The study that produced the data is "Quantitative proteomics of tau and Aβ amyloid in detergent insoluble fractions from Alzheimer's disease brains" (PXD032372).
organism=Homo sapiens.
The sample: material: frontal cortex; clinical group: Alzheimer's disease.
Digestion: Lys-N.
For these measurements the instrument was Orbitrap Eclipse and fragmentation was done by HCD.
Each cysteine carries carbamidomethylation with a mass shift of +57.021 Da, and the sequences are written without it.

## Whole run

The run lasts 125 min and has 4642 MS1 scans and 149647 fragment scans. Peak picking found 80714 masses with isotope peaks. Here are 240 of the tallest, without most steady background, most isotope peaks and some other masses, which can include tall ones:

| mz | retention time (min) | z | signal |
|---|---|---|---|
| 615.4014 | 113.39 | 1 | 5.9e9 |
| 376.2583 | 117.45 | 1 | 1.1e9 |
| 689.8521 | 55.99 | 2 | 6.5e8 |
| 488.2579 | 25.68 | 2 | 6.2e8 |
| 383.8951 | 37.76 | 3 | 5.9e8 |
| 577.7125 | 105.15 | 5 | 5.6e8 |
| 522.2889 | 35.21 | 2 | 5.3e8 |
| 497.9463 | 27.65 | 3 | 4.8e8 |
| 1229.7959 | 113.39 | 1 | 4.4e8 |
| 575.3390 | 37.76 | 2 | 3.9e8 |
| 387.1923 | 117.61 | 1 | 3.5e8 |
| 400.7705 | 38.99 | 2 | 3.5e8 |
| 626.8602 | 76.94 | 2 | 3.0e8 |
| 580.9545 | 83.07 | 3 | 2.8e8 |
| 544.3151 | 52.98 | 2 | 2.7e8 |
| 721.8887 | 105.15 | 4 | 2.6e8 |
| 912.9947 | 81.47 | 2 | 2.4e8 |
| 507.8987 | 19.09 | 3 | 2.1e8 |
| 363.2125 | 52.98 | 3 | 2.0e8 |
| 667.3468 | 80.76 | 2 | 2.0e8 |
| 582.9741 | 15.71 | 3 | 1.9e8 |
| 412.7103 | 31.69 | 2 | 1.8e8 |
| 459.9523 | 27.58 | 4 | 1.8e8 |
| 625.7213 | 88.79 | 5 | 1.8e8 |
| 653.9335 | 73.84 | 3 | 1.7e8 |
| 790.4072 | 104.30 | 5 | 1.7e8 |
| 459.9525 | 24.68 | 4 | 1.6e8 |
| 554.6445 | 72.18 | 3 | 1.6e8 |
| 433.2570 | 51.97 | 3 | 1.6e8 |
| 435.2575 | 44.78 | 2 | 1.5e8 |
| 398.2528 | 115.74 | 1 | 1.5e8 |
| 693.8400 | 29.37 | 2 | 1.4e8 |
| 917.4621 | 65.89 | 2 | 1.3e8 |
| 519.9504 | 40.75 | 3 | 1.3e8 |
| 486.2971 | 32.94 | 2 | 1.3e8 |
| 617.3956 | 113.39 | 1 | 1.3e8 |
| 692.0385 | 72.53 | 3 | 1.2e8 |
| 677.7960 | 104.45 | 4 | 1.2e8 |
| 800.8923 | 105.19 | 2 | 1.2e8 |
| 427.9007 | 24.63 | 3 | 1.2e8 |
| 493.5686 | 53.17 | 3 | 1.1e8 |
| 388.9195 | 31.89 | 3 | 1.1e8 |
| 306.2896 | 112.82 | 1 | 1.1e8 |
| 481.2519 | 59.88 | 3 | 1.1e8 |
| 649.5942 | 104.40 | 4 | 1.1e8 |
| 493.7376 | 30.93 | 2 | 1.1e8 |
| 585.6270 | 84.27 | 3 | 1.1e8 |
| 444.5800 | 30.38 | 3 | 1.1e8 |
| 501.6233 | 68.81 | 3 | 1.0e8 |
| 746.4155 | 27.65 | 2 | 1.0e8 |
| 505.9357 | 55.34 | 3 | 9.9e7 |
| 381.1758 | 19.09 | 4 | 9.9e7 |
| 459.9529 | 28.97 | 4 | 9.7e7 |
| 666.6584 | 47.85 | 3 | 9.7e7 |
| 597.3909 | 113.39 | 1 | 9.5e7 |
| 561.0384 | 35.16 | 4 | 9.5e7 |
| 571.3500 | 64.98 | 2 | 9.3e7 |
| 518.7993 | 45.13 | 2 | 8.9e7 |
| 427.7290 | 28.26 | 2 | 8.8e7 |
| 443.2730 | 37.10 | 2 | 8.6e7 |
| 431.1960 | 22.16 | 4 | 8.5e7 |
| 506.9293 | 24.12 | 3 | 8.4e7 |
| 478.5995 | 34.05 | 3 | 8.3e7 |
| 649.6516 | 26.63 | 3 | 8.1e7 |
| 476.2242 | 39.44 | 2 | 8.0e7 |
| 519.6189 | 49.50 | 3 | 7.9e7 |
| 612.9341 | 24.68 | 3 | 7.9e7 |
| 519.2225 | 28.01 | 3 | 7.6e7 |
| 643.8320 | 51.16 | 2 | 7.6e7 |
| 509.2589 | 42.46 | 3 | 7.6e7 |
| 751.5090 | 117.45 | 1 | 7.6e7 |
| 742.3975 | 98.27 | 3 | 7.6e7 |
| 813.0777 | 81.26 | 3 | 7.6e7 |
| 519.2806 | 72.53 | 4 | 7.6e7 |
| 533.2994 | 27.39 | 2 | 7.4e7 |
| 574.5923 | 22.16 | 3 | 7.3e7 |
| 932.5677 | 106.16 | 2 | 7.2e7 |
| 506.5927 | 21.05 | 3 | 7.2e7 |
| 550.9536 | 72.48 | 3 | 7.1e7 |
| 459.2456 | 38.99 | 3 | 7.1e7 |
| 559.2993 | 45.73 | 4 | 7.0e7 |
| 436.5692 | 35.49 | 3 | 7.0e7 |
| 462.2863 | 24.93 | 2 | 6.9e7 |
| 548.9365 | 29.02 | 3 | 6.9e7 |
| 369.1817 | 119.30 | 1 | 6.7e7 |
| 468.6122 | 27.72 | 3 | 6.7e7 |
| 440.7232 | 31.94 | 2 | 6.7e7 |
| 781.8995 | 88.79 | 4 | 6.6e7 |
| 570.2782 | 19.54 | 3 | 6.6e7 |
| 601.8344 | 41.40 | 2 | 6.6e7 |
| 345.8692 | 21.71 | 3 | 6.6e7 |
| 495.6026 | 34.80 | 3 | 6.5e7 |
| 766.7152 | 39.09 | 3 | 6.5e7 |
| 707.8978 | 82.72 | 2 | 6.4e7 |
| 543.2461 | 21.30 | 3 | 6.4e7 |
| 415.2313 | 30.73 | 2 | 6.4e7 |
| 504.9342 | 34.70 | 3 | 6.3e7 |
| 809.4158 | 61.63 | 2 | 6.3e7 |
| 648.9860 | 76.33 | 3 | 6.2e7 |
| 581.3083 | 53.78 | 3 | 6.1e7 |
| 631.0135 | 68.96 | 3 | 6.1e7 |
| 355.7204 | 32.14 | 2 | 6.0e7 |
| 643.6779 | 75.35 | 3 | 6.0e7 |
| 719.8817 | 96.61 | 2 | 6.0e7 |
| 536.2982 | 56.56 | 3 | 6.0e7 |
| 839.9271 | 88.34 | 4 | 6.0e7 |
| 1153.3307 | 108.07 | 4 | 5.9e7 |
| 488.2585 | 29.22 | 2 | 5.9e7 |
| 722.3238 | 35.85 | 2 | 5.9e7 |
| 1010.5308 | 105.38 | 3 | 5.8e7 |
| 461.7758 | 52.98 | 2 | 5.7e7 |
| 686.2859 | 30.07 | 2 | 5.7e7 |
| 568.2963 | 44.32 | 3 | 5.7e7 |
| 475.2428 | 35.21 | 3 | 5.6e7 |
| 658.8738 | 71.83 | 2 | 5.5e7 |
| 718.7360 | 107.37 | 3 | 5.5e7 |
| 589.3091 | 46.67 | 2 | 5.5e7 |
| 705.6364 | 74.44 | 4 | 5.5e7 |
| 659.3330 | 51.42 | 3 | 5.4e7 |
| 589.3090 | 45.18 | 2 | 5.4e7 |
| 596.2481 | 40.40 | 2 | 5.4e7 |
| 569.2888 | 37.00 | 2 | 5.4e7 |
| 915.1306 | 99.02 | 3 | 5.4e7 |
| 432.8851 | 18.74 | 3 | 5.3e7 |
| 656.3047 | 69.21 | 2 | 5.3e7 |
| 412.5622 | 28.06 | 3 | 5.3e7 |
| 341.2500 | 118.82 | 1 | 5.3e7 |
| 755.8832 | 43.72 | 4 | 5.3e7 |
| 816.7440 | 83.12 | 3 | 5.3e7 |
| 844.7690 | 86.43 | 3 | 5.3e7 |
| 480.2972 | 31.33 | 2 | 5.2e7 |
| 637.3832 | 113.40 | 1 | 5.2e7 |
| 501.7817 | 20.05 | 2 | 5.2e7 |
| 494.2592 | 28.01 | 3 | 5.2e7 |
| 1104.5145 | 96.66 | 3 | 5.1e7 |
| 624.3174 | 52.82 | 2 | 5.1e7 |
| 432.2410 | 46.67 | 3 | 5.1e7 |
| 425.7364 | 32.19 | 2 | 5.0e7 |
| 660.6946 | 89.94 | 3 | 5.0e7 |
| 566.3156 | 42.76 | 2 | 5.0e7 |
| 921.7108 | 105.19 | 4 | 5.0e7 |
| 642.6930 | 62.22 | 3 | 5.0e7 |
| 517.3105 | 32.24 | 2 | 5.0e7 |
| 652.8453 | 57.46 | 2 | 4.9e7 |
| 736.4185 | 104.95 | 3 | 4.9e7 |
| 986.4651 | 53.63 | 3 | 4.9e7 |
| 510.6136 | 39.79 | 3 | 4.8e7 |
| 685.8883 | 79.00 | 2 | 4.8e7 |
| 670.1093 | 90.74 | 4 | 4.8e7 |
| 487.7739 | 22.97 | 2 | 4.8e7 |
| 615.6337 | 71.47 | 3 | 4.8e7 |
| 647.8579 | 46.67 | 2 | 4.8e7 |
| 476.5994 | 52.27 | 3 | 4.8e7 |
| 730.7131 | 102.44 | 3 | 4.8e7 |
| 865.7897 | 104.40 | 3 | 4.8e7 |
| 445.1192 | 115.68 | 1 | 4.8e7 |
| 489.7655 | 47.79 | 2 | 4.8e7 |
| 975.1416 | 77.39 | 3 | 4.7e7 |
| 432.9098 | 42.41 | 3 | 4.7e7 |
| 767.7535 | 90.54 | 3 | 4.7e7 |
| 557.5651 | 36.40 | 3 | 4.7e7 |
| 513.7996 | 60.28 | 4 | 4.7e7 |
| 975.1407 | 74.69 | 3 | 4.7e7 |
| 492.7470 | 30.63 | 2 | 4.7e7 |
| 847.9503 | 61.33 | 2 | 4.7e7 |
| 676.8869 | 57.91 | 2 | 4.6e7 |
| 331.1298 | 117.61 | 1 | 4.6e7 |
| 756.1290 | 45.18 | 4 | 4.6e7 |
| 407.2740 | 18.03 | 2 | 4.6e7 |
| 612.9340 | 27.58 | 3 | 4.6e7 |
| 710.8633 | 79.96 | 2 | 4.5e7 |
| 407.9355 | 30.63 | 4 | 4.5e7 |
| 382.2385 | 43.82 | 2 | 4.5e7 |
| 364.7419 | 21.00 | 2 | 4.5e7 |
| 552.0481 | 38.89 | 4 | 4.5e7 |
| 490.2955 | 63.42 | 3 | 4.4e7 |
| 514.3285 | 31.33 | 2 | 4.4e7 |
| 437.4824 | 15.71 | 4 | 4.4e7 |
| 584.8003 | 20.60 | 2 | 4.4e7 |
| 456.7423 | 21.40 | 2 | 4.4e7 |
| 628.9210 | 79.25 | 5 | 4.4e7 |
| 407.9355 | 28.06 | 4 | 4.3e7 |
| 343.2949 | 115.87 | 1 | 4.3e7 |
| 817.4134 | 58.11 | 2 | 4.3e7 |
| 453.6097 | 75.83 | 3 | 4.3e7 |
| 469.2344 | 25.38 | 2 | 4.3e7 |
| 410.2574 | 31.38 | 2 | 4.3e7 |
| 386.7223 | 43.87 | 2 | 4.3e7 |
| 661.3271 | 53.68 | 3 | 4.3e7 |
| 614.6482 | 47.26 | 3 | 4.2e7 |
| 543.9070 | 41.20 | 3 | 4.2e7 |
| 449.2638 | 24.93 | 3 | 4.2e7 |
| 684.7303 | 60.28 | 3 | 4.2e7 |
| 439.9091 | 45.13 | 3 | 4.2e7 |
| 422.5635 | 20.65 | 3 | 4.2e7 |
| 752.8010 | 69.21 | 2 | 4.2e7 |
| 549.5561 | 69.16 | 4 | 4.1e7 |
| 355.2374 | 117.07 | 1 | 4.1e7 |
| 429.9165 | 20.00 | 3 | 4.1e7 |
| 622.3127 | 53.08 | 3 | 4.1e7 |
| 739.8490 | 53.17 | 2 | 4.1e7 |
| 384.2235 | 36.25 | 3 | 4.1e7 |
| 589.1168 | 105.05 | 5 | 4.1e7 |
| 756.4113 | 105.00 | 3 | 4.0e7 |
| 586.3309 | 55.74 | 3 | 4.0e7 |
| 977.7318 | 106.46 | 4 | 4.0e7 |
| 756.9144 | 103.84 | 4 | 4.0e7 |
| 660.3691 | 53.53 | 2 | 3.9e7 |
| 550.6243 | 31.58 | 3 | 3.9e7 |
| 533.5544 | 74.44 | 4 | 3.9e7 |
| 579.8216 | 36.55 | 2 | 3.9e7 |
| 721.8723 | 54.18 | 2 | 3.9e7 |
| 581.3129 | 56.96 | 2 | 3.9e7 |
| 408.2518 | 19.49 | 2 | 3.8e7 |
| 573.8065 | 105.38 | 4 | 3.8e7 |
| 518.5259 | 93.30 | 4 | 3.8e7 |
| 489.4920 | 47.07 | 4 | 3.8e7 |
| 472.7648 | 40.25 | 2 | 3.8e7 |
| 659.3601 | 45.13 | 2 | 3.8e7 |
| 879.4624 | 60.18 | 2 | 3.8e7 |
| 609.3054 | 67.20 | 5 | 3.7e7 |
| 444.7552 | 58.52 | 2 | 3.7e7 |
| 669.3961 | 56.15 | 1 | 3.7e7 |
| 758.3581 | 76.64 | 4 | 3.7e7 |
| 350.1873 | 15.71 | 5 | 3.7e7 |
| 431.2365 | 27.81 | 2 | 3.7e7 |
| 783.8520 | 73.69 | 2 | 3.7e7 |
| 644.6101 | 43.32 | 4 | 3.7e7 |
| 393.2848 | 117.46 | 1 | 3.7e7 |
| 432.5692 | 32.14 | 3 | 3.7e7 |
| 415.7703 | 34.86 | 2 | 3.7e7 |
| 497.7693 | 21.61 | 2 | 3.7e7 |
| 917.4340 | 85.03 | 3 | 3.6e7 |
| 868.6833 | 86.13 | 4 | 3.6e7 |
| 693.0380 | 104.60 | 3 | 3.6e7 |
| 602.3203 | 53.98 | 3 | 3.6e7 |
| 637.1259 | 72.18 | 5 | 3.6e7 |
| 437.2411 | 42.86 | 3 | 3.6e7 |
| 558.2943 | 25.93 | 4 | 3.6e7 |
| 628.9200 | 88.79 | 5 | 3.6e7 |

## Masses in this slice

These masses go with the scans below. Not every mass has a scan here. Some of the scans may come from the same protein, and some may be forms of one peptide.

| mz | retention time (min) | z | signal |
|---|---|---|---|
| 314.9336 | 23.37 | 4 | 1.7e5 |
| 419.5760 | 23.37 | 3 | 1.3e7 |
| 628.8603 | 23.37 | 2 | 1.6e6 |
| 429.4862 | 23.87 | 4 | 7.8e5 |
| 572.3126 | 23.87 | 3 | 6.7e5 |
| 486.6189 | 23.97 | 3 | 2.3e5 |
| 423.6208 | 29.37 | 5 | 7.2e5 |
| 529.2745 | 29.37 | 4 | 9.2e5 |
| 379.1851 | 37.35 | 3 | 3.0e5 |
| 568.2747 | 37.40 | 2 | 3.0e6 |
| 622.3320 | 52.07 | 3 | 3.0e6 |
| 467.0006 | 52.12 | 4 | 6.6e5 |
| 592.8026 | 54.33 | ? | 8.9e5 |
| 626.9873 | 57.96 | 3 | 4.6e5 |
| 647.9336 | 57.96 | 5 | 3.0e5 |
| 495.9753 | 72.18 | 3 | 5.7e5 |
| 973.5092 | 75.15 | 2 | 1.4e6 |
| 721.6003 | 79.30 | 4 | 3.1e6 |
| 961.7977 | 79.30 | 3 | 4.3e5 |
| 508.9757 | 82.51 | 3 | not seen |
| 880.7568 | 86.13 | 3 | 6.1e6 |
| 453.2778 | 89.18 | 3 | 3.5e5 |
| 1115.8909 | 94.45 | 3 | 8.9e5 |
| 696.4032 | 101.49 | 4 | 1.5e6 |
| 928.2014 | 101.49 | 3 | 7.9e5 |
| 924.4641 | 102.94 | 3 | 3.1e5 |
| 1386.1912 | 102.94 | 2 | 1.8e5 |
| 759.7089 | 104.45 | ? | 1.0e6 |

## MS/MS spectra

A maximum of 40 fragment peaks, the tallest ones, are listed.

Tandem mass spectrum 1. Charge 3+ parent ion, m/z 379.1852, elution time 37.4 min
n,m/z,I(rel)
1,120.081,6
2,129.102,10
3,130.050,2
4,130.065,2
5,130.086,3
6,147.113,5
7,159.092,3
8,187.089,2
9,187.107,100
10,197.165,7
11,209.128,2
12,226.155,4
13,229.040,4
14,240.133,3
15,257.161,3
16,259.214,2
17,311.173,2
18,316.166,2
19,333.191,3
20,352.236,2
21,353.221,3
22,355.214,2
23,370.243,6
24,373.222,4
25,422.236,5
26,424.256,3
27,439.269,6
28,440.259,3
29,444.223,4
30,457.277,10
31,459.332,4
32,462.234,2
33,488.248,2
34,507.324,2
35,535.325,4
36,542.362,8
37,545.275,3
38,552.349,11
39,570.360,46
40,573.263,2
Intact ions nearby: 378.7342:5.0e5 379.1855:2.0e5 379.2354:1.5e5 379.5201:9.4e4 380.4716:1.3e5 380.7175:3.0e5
Top hit: KPFDGEEWK (confidence 99%)
Peak annotations: {"y1-H2O": 129.102, "Imm-F": 120.081, "y1": 147.113, "y3-H2O": 444.223, "b2": 226.155, "b3": 373.222, "b5": 545.275, "Imm-W": 159.092, "y1-NH3": 130.086, "y2": 333.191, "y3": 462.234, "b4": 488.248, "b2-NH3": 209.128, "y4-H2O": 573.263, "b3-H2O": 355.214, "y2-NH3": 316.166}

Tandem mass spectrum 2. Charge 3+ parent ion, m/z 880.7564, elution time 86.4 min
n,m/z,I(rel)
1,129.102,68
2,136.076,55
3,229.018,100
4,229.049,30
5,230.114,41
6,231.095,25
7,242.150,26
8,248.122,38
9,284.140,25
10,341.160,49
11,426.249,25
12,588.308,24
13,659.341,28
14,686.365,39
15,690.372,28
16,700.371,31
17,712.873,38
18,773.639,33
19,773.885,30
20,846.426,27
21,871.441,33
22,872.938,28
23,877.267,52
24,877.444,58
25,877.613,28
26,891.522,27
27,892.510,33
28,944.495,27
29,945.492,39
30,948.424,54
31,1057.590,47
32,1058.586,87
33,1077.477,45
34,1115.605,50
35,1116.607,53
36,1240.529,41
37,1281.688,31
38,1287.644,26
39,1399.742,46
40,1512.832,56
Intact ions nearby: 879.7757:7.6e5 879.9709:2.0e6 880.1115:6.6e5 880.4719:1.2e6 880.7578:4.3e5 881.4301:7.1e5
Top hit: KIFNIQLEDEGIYECEAENIRG (confidence 90%)
Peak annotations: {"Imm-Y": 136.076, "y8": 948.424, "y9": 1077.477, "y10": 1240.529, "b13-NH3²⁺": 773.885, "y6": 659.341, "b11": 1287.644, "y5": 588.308}

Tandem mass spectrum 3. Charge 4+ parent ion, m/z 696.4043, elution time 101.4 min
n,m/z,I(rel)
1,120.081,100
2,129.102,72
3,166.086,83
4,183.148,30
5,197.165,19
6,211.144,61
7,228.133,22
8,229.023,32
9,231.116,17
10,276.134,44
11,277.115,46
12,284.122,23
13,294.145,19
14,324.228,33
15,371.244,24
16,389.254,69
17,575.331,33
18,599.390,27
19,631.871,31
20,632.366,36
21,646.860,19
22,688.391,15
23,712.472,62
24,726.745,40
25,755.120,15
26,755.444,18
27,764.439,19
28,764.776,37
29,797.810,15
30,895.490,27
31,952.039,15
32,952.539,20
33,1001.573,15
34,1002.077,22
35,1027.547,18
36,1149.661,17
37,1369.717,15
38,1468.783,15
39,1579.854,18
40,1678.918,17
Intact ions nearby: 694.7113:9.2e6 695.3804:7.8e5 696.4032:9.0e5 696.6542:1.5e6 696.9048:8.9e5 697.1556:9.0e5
Top hit: KFIPLIPIPERTTKPYPADIVVQF (confidence 90%)
Peak annotations: {"Imm-F": 120.081, "y1": 166.086, "b3": 389.254, "b6": 712.472, "IP internal": 211.144, "y2-NH3": 277.115, "y2-H2O": 276.134, "b19³⁺": 726.745, "b20³⁺ 13C": 764.776, "b16³⁺": 632.366, "IPL internal": 324.228, "IP-CO internal": 183.148, "b5": 599.390, "b3-H2O": 371.244, "PAD internal": 284.122, "VQ internal": 228.133, "y2": 294.145, "b20³⁺": 764.439, "y18-NH3²⁺": 1027.547}

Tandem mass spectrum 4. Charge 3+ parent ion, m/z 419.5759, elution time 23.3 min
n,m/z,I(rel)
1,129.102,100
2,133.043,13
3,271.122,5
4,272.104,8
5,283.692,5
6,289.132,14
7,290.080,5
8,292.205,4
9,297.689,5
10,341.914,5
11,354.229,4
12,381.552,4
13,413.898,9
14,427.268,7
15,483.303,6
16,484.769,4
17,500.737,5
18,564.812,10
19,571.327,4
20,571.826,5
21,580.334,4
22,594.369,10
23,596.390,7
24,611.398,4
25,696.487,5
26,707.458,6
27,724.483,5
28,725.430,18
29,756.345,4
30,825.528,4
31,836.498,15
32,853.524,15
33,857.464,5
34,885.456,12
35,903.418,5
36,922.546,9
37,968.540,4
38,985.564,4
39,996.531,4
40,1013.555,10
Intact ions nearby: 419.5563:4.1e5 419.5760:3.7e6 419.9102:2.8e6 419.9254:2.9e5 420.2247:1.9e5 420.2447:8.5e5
Top hit: KGGRVIIECKP (confidence 99%)
Peak annotations: {"b8-NH3": 836.498, "b8": 853.524, "Imm-C(cam)": 133.043, "b9": 1013.555, "y10²⁺": 564.812, "b6-NH3": 594.369, "precursor-NH3³⁺": 413.898, "b8²⁺": 427.268, "b7-NH3": 707.458, "b7": 724.483, "b10²⁺ 13C": 571.826, "b6-NH3²⁺": 297.689, "a7": 696.487, "b6": 611.398, "b9-NH3": 996.531, "b7-NH3²⁺": 354.229, "b10²⁺": 571.327, "a9": 985.564, "a8": 825.528}

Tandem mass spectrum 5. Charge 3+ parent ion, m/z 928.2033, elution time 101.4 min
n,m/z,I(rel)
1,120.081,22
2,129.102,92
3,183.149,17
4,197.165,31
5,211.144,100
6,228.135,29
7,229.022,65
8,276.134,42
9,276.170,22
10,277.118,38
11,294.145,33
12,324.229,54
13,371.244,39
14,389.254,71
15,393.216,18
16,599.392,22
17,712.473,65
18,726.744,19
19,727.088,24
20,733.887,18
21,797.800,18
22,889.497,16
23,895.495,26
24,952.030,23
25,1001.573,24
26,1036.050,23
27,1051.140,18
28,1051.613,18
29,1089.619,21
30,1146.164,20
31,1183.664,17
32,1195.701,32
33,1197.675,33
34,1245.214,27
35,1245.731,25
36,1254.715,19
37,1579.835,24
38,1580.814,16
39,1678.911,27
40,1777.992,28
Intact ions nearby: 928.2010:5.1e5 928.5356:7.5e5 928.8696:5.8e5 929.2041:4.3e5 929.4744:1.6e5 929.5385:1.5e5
The same neutral mass as scan 3, at another charge and at about the same time. Recurring here: scan 3's b3, b5, b6 and y2.
Top hit: KFIPLIPIPERTTKPYPADIVVQF (confidence 90%)
Peak annotations: {"b3": 389.254, "b6": 712.473, "IPL internal": 324.229, "y2-H2O": 276.134, "b3-H2O": 371.244, "y2-NH3": 277.118, "y21²⁺": 1197.675, "y2": 294.145, "b21²⁺": 1195.701, "b22²⁺": 1245.214, "y18²⁺": 1036.050, "b5": 599.392, "b2": 276.170, "Imm-F": 120.081, "b19²⁺": 1089.619, "b20²⁺": 1146.164, "y3": 393.216}

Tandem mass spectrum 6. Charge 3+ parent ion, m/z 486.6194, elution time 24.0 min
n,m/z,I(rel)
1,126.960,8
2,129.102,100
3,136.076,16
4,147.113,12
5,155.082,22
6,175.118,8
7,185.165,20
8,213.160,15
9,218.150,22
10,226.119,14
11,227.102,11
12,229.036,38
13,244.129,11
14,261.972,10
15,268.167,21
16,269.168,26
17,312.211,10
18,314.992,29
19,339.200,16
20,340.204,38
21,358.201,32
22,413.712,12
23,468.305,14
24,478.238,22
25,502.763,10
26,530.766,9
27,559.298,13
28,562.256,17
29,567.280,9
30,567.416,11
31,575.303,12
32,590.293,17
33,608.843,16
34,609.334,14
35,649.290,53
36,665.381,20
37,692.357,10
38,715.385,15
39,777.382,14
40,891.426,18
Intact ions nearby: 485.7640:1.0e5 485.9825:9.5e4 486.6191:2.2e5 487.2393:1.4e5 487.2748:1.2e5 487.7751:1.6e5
Top hit: KLVLINKSGNRSE (confidence 99%)
Peak annotations: {"y6": 649.290, "y12²⁺": 665.381, "y8": 891.426, "y5": 562.256, "y11²⁺": 608.843, "y7": 777.382, "b9-H2O²⁺": 468.305, "y10²⁺": 559.298, "b5": 567.416, "y9²⁺": 502.763}

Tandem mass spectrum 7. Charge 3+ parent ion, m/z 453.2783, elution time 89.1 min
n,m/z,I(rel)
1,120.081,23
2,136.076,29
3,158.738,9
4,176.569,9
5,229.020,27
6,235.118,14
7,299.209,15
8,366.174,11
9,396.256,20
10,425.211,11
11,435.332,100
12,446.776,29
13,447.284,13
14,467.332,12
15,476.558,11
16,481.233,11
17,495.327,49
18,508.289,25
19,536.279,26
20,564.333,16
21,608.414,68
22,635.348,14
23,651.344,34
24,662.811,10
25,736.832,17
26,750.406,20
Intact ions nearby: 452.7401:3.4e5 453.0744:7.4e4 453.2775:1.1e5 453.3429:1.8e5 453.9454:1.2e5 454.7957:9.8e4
Top hit: KGIPVLVGLLDHP (confidence 99%)
Peak annotations: {"b6": 608.414, "b5": 495.327, "y6": 651.344, "b4": 396.256, "y7": 750.406, "b3": 299.209, "y2-H2O": 235.118, "a5": 467.332, "LDH internal": 366.174, "y4": 481.233}

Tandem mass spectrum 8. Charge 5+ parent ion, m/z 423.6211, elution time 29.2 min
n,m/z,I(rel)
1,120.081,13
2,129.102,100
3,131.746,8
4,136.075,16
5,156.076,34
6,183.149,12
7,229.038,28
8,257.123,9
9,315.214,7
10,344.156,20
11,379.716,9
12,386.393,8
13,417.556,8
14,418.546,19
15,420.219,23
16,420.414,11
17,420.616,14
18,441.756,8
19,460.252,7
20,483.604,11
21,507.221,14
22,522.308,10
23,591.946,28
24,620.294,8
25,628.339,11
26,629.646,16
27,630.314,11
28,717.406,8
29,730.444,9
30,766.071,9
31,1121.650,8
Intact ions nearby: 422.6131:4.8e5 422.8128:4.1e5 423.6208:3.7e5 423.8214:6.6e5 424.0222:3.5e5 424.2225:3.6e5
Top hit: KVLYRPDGQHDGKLYSTH (confidence 90%)
Peak annotations: {"y1": 156.076, "y15³⁺": 591.946, "precursor-NH3⁵⁺": 420.219, "y3": 344.156, "Imm-Y": 136.075, "y16³⁺": 629.646, "y4": 507.221, "y2": 257.123, "y5": 620.294}

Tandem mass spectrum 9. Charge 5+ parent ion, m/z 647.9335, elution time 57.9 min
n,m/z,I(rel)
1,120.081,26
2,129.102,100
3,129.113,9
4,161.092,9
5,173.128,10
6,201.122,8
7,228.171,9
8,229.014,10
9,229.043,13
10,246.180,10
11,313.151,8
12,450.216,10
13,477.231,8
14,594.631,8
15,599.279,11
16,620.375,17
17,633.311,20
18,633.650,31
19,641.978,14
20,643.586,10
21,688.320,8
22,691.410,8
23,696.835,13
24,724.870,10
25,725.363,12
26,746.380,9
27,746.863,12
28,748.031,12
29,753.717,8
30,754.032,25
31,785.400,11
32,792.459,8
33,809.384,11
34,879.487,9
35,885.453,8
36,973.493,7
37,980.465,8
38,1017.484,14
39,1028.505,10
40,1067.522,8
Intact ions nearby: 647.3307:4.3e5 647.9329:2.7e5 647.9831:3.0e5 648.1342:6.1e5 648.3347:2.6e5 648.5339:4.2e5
Top hit: KVTVTNPDTGRYVHKDETMSPSTAFQVKV (confidence 90%)
Peak annotations: {"Imm-F": 120.081, "b20³⁺": 754.032, "y5": 620.375, "y2": 246.180, "y3²⁺": 173.128, "y8": 879.487, "b2": 228.171, "Imm-R": 129.113, "y6": 691.410, "TNP internal": 313.151, "y7": 792.459}

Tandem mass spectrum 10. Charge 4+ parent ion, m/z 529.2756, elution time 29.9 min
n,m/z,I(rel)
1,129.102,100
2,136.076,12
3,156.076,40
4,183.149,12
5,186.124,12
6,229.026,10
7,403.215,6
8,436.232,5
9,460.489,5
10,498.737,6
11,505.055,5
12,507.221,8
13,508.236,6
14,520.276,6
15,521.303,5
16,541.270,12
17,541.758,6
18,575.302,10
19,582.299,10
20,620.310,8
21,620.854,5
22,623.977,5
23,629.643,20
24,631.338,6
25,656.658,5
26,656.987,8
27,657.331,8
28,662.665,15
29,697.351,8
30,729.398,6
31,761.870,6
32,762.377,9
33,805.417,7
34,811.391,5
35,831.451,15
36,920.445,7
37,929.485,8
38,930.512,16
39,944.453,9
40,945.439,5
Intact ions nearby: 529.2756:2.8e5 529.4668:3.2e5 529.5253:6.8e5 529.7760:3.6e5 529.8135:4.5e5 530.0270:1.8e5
The same neutral mass as scan 8, in a different charge state. The peaks in common include scan 8's y1, y4 and y16³⁺.
Top hit: KVLYRPDGQHDGKLYSTH (confidence 90%)
Peak annotations: {"y1": 156.076, "y16³⁺": 629.643, "y17³⁺": 662.665, "Imm-Y": 136.076, "y4": 507.221, "b16²⁺": 929.485, "y5": 620.310, "y7": 805.417, "y8": 920.445, "y7²⁺": 403.215}

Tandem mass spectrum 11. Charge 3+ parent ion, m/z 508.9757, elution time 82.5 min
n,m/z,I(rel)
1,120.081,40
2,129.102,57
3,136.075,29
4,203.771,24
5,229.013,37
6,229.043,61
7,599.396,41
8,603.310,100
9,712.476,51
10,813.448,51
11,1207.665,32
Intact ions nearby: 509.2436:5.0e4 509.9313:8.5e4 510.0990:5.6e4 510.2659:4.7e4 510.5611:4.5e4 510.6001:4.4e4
Top hit: KFIPLIPIPERTT (confidence 90%)
Peak annotations: {"y5": 603.310, "y7": 813.448, "b6": 712.476, "b5": 599.396, "Imm-F": 120.081}

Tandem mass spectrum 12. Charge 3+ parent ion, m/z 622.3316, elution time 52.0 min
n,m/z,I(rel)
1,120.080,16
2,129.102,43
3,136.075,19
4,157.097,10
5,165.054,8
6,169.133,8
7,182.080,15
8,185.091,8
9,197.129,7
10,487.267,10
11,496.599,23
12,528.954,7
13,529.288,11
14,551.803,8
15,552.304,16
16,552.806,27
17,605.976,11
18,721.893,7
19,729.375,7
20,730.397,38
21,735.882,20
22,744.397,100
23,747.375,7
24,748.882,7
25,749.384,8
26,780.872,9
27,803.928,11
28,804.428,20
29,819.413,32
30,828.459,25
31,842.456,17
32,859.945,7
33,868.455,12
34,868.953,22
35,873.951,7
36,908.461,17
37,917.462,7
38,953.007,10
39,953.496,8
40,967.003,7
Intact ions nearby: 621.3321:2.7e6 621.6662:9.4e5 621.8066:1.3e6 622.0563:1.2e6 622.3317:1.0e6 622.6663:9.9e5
Top hit: KVSLNCRARASPFPVY (confidence 90%)
Peak annotations: {"b13²⁺": 744.397, "y14²⁺": 819.413, "y15²⁺": 868.953, "b13-NH3²⁺": 735.882, "Imm-Y": 136.075, "b15²⁺": 842.456, "Imm-F": 120.080, "y1": 182.080, "y15-H2O²⁺": 859.945}

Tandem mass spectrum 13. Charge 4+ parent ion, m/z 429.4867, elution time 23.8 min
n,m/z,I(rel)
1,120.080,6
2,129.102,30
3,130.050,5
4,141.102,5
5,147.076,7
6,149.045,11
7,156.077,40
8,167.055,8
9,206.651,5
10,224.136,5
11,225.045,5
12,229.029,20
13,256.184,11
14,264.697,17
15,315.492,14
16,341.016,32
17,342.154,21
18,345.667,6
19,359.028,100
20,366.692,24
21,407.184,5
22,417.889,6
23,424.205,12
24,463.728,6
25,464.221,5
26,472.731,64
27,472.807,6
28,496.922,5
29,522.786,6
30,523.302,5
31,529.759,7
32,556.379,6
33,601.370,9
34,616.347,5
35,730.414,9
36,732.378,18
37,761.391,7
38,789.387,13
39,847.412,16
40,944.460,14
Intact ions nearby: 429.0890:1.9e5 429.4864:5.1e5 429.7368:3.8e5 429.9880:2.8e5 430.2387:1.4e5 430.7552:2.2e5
Top hit: KKVTVTNPDTGRYVH (confidence 99%)
Peak annotations: {"y8²⁺": 472.731, "y1": 156.077, "b2²⁺": 129.102, "y6²⁺": 366.692, "y6": 732.378, "y7": 847.412, "y8³⁺": 315.492, "y8": 944.460, "y7²⁺": 424.205, "y9²⁺": 529.759, "y8-H2O²⁺": 463.728, "b5": 556.379, "y8-NH3²⁺": 464.221}

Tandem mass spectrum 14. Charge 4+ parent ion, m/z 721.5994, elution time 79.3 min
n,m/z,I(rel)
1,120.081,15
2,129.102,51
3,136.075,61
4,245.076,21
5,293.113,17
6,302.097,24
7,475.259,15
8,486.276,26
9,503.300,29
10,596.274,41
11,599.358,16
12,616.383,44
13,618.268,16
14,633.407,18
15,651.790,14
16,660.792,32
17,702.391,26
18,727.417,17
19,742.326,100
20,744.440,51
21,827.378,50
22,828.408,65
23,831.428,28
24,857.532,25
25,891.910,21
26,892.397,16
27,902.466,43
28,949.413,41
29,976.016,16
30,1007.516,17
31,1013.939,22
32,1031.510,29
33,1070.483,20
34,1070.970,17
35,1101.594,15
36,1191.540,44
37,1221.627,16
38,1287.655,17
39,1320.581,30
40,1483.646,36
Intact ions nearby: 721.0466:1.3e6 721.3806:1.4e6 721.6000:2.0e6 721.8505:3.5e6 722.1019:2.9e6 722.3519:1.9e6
Compared with scan 2, this peptide measures about 243.12 Da heavier. Recurring here: scan 2's b11. Shifted by that mass: that scan's y5 to 831.428 (y7 here), y6 to 902.466 (y8 here), y8 to 1191.540 (y10 here), y9 to 1320.581 (y11 here), y10 to 1483.646 (y12 here).
Top hit: KIFNIQLEDEGIYECEAENIRGKD (confidence 99%)
Peak annotations: {"y12²⁺": 742.326, "Imm-Y": 136.075, "b6": 744.440, "y14²⁺": 827.378, "b5": 616.383, "y10": 1191.540, "y8": 902.466, "y16²⁺": 949.413, "y10²⁺": 596.274, "y12": 1483.646, "y11²⁺": 660.792, "y11": 1320.581, "y9": 1031.510, "b4": 503.300, "y7": 831.428, "y6": 702.391, "b4-NH3": 486.276, "b7": 857.532, "DEG internal": 302.097, "y17²⁺": 1013.939, "y15²⁺": 891.910, "ED internal": 245.076, "y18²⁺": 1070.483, "b11": 1287.655, "YE internal": 293.113, "b6-NH3": 727.417, "b5-NH3": 599.358, "y4": 475.259, "Imm-F": 120.081, "b9": 1101.594, "y11-H2O²⁺": 651.790}

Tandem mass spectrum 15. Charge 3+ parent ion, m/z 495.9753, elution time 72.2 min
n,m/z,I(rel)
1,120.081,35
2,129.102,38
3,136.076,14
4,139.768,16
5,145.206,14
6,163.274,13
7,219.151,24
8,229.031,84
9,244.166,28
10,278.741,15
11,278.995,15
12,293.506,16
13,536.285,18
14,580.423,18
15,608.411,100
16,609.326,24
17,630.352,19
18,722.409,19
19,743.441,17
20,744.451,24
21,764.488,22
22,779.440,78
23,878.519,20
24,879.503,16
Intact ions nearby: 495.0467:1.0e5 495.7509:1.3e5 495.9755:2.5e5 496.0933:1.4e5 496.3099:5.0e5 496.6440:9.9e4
Against scan 7, the neutral mass is about 128.09 Da heavier. Shared peaks include scan 7's b6. Moved by the same mass: scan 7's y4 to 609.326 (y5 here), y6 to 779.440 (y7 here).
Top hit: KGIPVLVGLLDHPK (confidence 90%)
Peak annotations: {"b6": 608.411, "y7": 779.440, "y1-H2O": 129.102, "y2": 244.166, "y5": 609.326, "b8": 764.488, "y8": 878.519, "y6": 722.409}

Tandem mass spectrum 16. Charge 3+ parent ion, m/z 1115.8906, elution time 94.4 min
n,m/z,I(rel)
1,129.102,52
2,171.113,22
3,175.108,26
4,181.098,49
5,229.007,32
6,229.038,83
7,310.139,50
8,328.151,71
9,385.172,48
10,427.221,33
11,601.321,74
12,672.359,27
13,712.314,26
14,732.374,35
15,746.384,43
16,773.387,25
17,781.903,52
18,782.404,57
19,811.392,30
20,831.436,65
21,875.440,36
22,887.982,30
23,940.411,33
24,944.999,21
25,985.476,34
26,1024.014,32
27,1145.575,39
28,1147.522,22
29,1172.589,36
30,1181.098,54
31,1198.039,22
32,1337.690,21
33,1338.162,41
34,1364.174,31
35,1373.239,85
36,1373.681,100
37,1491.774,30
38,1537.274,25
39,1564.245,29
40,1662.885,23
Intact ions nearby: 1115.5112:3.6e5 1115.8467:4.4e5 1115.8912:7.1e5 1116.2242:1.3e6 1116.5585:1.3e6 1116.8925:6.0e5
Top hit: KAFNNKGDGPYSLVAVINSAQDAPSEAPTEVGV (confidence 90%)
Peak annotations: {"y6": 601.321, "PTE internal": 328.151, "b16²⁺": 831.436, "b15²⁺ 13C": 782.404, "b23²⁺": 1181.098, "b15²⁺": 781.903, "PTE-H2O internal": 310.139, "APSE internal": 385.172, "b14²⁺": 746.384, "b22²⁺": 1145.575, "b23-NH3²⁺": 1172.589, "b8": 875.440, "y10": 985.476, "PTEV internal": 427.221, "b27-H2O²⁺": 1364.174, "b14": 1491.774, "b17²⁺": 887.982, "y7": 672.359, "y2": 175.108, "b15-NH3²⁺": 773.387, "b18²⁺": 944.999}

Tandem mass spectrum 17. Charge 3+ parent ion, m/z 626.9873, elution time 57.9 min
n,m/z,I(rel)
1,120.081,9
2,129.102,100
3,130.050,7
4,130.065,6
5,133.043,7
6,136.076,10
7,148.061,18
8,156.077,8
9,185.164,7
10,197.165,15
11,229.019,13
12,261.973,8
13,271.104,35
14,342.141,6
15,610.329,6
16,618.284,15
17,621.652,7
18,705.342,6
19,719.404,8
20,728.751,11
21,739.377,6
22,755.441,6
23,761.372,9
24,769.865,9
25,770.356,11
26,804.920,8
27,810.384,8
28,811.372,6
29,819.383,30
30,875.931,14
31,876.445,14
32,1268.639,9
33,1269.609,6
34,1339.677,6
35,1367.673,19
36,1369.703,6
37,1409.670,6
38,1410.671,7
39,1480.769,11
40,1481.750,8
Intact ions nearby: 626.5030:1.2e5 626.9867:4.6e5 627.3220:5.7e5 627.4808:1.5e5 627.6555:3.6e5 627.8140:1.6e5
Top hit: KIVESYQIRYWAAHD (confidence 90%)
Peak annotations: {"y2": 271.104, "y13²⁺": 819.383, "y14²⁺": 875.931, "Imm-Y": 136.076, "y12²⁺": 769.865, "b13²⁺": 804.920, "y13-H2O²⁺": 810.384, "y11 13C": 1410.671, "y11²⁺": 705.342, "y3": 342.141, "y11": 1409.670}

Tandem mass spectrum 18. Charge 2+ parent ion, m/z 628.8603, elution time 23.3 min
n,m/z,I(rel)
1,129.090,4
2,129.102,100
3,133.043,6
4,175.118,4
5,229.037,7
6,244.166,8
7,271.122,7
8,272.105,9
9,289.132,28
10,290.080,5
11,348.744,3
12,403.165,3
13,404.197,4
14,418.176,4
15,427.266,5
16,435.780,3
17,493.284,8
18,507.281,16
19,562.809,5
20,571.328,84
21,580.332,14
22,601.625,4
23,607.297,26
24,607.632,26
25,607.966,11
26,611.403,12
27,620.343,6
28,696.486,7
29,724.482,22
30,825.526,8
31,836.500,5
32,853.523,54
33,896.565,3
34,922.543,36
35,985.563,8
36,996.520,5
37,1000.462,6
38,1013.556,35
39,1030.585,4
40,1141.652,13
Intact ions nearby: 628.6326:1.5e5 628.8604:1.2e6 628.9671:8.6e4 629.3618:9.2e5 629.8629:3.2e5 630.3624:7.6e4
Same neutral mass as scan 4, in a different charge state and at about the same time. Recurring here: that scan's b6, b7, b8, b8²⁺, b9 and b10²⁺.
Top hit: KGGRVIIECKP (confidence 99%)
Peak annotations: {"b10²⁺": 571.328, "b8": 853.523, "b9": 1013.556, "CK internal": 289.132, "b7": 724.482, "b9²⁺": 507.281, "b10": 1141.652, "b6": 611.403, "a8": 825.526, "a9": 985.563, "y2": 244.166, "a7": 696.486, "Imm-C(cam)": 133.043, "precursor-NH3²⁺": 620.343, "b8-NH3": 836.500, "b9-NH3": 996.520, "EC internal": 290.080, "b8²⁺": 427.266, "y3": 404.197, "ECK internal": 418.176, "IEC internal": 403.165}

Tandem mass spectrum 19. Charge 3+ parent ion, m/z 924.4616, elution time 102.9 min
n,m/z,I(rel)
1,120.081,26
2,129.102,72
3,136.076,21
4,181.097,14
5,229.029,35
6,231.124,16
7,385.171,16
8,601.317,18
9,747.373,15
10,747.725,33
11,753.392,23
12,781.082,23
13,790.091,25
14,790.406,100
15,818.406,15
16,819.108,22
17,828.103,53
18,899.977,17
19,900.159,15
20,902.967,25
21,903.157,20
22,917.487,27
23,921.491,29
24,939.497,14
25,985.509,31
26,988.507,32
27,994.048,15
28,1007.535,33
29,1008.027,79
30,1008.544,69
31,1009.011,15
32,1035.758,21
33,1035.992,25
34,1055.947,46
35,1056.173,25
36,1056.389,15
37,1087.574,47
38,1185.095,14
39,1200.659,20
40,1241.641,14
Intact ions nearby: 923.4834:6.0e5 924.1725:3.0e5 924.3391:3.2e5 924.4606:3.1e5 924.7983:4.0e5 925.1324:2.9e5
Top hit: KGDGPYSLVAVINSAQDAPSEAPTEVGV (confidence 90%)
Peak annotations: {"a8": 790.406, "b11": 1087.574, "b10": 988.507, "Imm-Y": 136.076, "b12": 1200.659, "y6": 601.317, "b8": 818.406}

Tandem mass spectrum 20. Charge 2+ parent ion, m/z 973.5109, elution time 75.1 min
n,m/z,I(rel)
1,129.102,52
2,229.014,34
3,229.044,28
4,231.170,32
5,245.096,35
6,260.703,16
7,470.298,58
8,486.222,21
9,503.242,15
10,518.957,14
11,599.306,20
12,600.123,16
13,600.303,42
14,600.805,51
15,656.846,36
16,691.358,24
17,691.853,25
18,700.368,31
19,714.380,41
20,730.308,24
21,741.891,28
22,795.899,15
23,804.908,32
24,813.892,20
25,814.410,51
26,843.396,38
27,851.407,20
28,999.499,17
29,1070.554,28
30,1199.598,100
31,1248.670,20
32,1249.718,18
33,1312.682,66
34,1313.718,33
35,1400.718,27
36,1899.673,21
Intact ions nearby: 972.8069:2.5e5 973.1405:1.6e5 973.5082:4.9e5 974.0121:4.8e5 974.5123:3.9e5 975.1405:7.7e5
Top hit: KVLEPM[+15.9949]PSTAEISTSGAVL (confidence 90%)
Peak annotations: {"b11": 1199.598, "b12": 1312.682, "b4": 470.298, "b11²⁺ 13C": 600.805, "b11²⁺": 600.303, "b6": 714.380, "b12²⁺": 656.846, "PM[+15.9949] internal": 245.096, "y2": 231.170, "b13²⁺": 700.368, "b10": 1070.554, "b13-NH3²⁺": 691.853, "b13-H2O²⁺": 691.358, "PSTAE internal": 486.222, "PSTAEI internal": 599.306}

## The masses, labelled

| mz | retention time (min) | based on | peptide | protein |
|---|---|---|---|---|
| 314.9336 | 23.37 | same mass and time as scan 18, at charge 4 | KGGRVIIECKP | CNTN1 |
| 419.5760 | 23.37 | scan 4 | KGGRVIIECKP | CNTN1 |
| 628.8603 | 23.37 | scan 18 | KGGRVIIECKP | CNTN1 |
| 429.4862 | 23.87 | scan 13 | KKVTVTNPDTGRYVH | CNTN1 |
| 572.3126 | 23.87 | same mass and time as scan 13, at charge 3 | KKVTVTNPDTGRYVH | CNTN1 |
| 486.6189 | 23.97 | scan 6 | KLVLINKSGNRSE | CTNND1 |
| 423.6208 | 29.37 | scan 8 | KVLYRPDGQHDGKLYSTH | CNTN1 |
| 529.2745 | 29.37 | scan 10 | KVLYRPDGQHDGKLYSTH | CNTN1 |
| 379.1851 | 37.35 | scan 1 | KPFDGEEWK | CNTN1 |
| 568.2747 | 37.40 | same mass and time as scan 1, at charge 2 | KPFDGEEWK | CNTN1 |
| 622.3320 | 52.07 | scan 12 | KVSLNCRARASPFPVY | CNTN1 |
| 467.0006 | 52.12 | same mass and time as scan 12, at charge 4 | KVSLNCRARASPFPVY | CNTN1 |
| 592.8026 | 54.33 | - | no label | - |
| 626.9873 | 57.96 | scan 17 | KIVESYQIRYWAAHD | CNTN1 |
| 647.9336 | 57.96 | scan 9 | KVTVTNPDTGRYVHKDETMSPSTAFQVKV | CNTN1 |
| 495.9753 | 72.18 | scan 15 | KGIPVLVGLLDHPK | CTNND1 |
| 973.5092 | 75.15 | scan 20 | KVLEPM[+15.9949]PSTAEISTSGAVL | CNTN1 |
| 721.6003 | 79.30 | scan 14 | KIFNIQLEDEGIYECEAENIRGKD | CNTN1 |
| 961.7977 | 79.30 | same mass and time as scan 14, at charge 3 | KIFNIQLEDEGIYECEAENIRGKD | CNTN1 |
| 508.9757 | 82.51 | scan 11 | KFIPLIPIPERTT | CNTN1 |
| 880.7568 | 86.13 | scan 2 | KIFNIQLEDEGIYECEAENIRG | CNTN1 |
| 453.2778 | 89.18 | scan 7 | KGIPVLVGLLDHP | CTNND1 |
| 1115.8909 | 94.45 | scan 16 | KAFNNKGDGPYSLVAVINSAQDAPSEAPTEVGV | CNTN1 |
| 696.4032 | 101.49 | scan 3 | KFIPLIPIPERTTKPYPADIVVQF | CNTN1 |
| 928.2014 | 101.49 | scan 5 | KFIPLIPIPERTTKPYPADIVVQF | CNTN1 |
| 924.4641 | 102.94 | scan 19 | KGDGPYSLVAVINSAQDAPSEAPTEVGV | CNTN1 |
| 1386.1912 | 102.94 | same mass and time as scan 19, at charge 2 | KGDGPYSLVAVINSAQDAPSEAPTEVGV | CNTN1 |
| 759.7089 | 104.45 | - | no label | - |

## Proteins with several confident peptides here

- Scans 1, 2, 3, 4, 5, 8, 9, 10, 11, 12, 13, 14, 16, 17, 18, 19 and 20: 14 peptides of Contactin-1 (CNTN1, Q12860). These scans cover residues 60-75, 225-248, 277-319, 428-438, 747-817, 835-849 and 941-958 of its 1018 residues.
- Scans 6, 7 and 15: 3 peptides of Catenin delta-1 (CTNND1, O60716). These scans cover residues 408-421 and 804-816 of its 968 residues.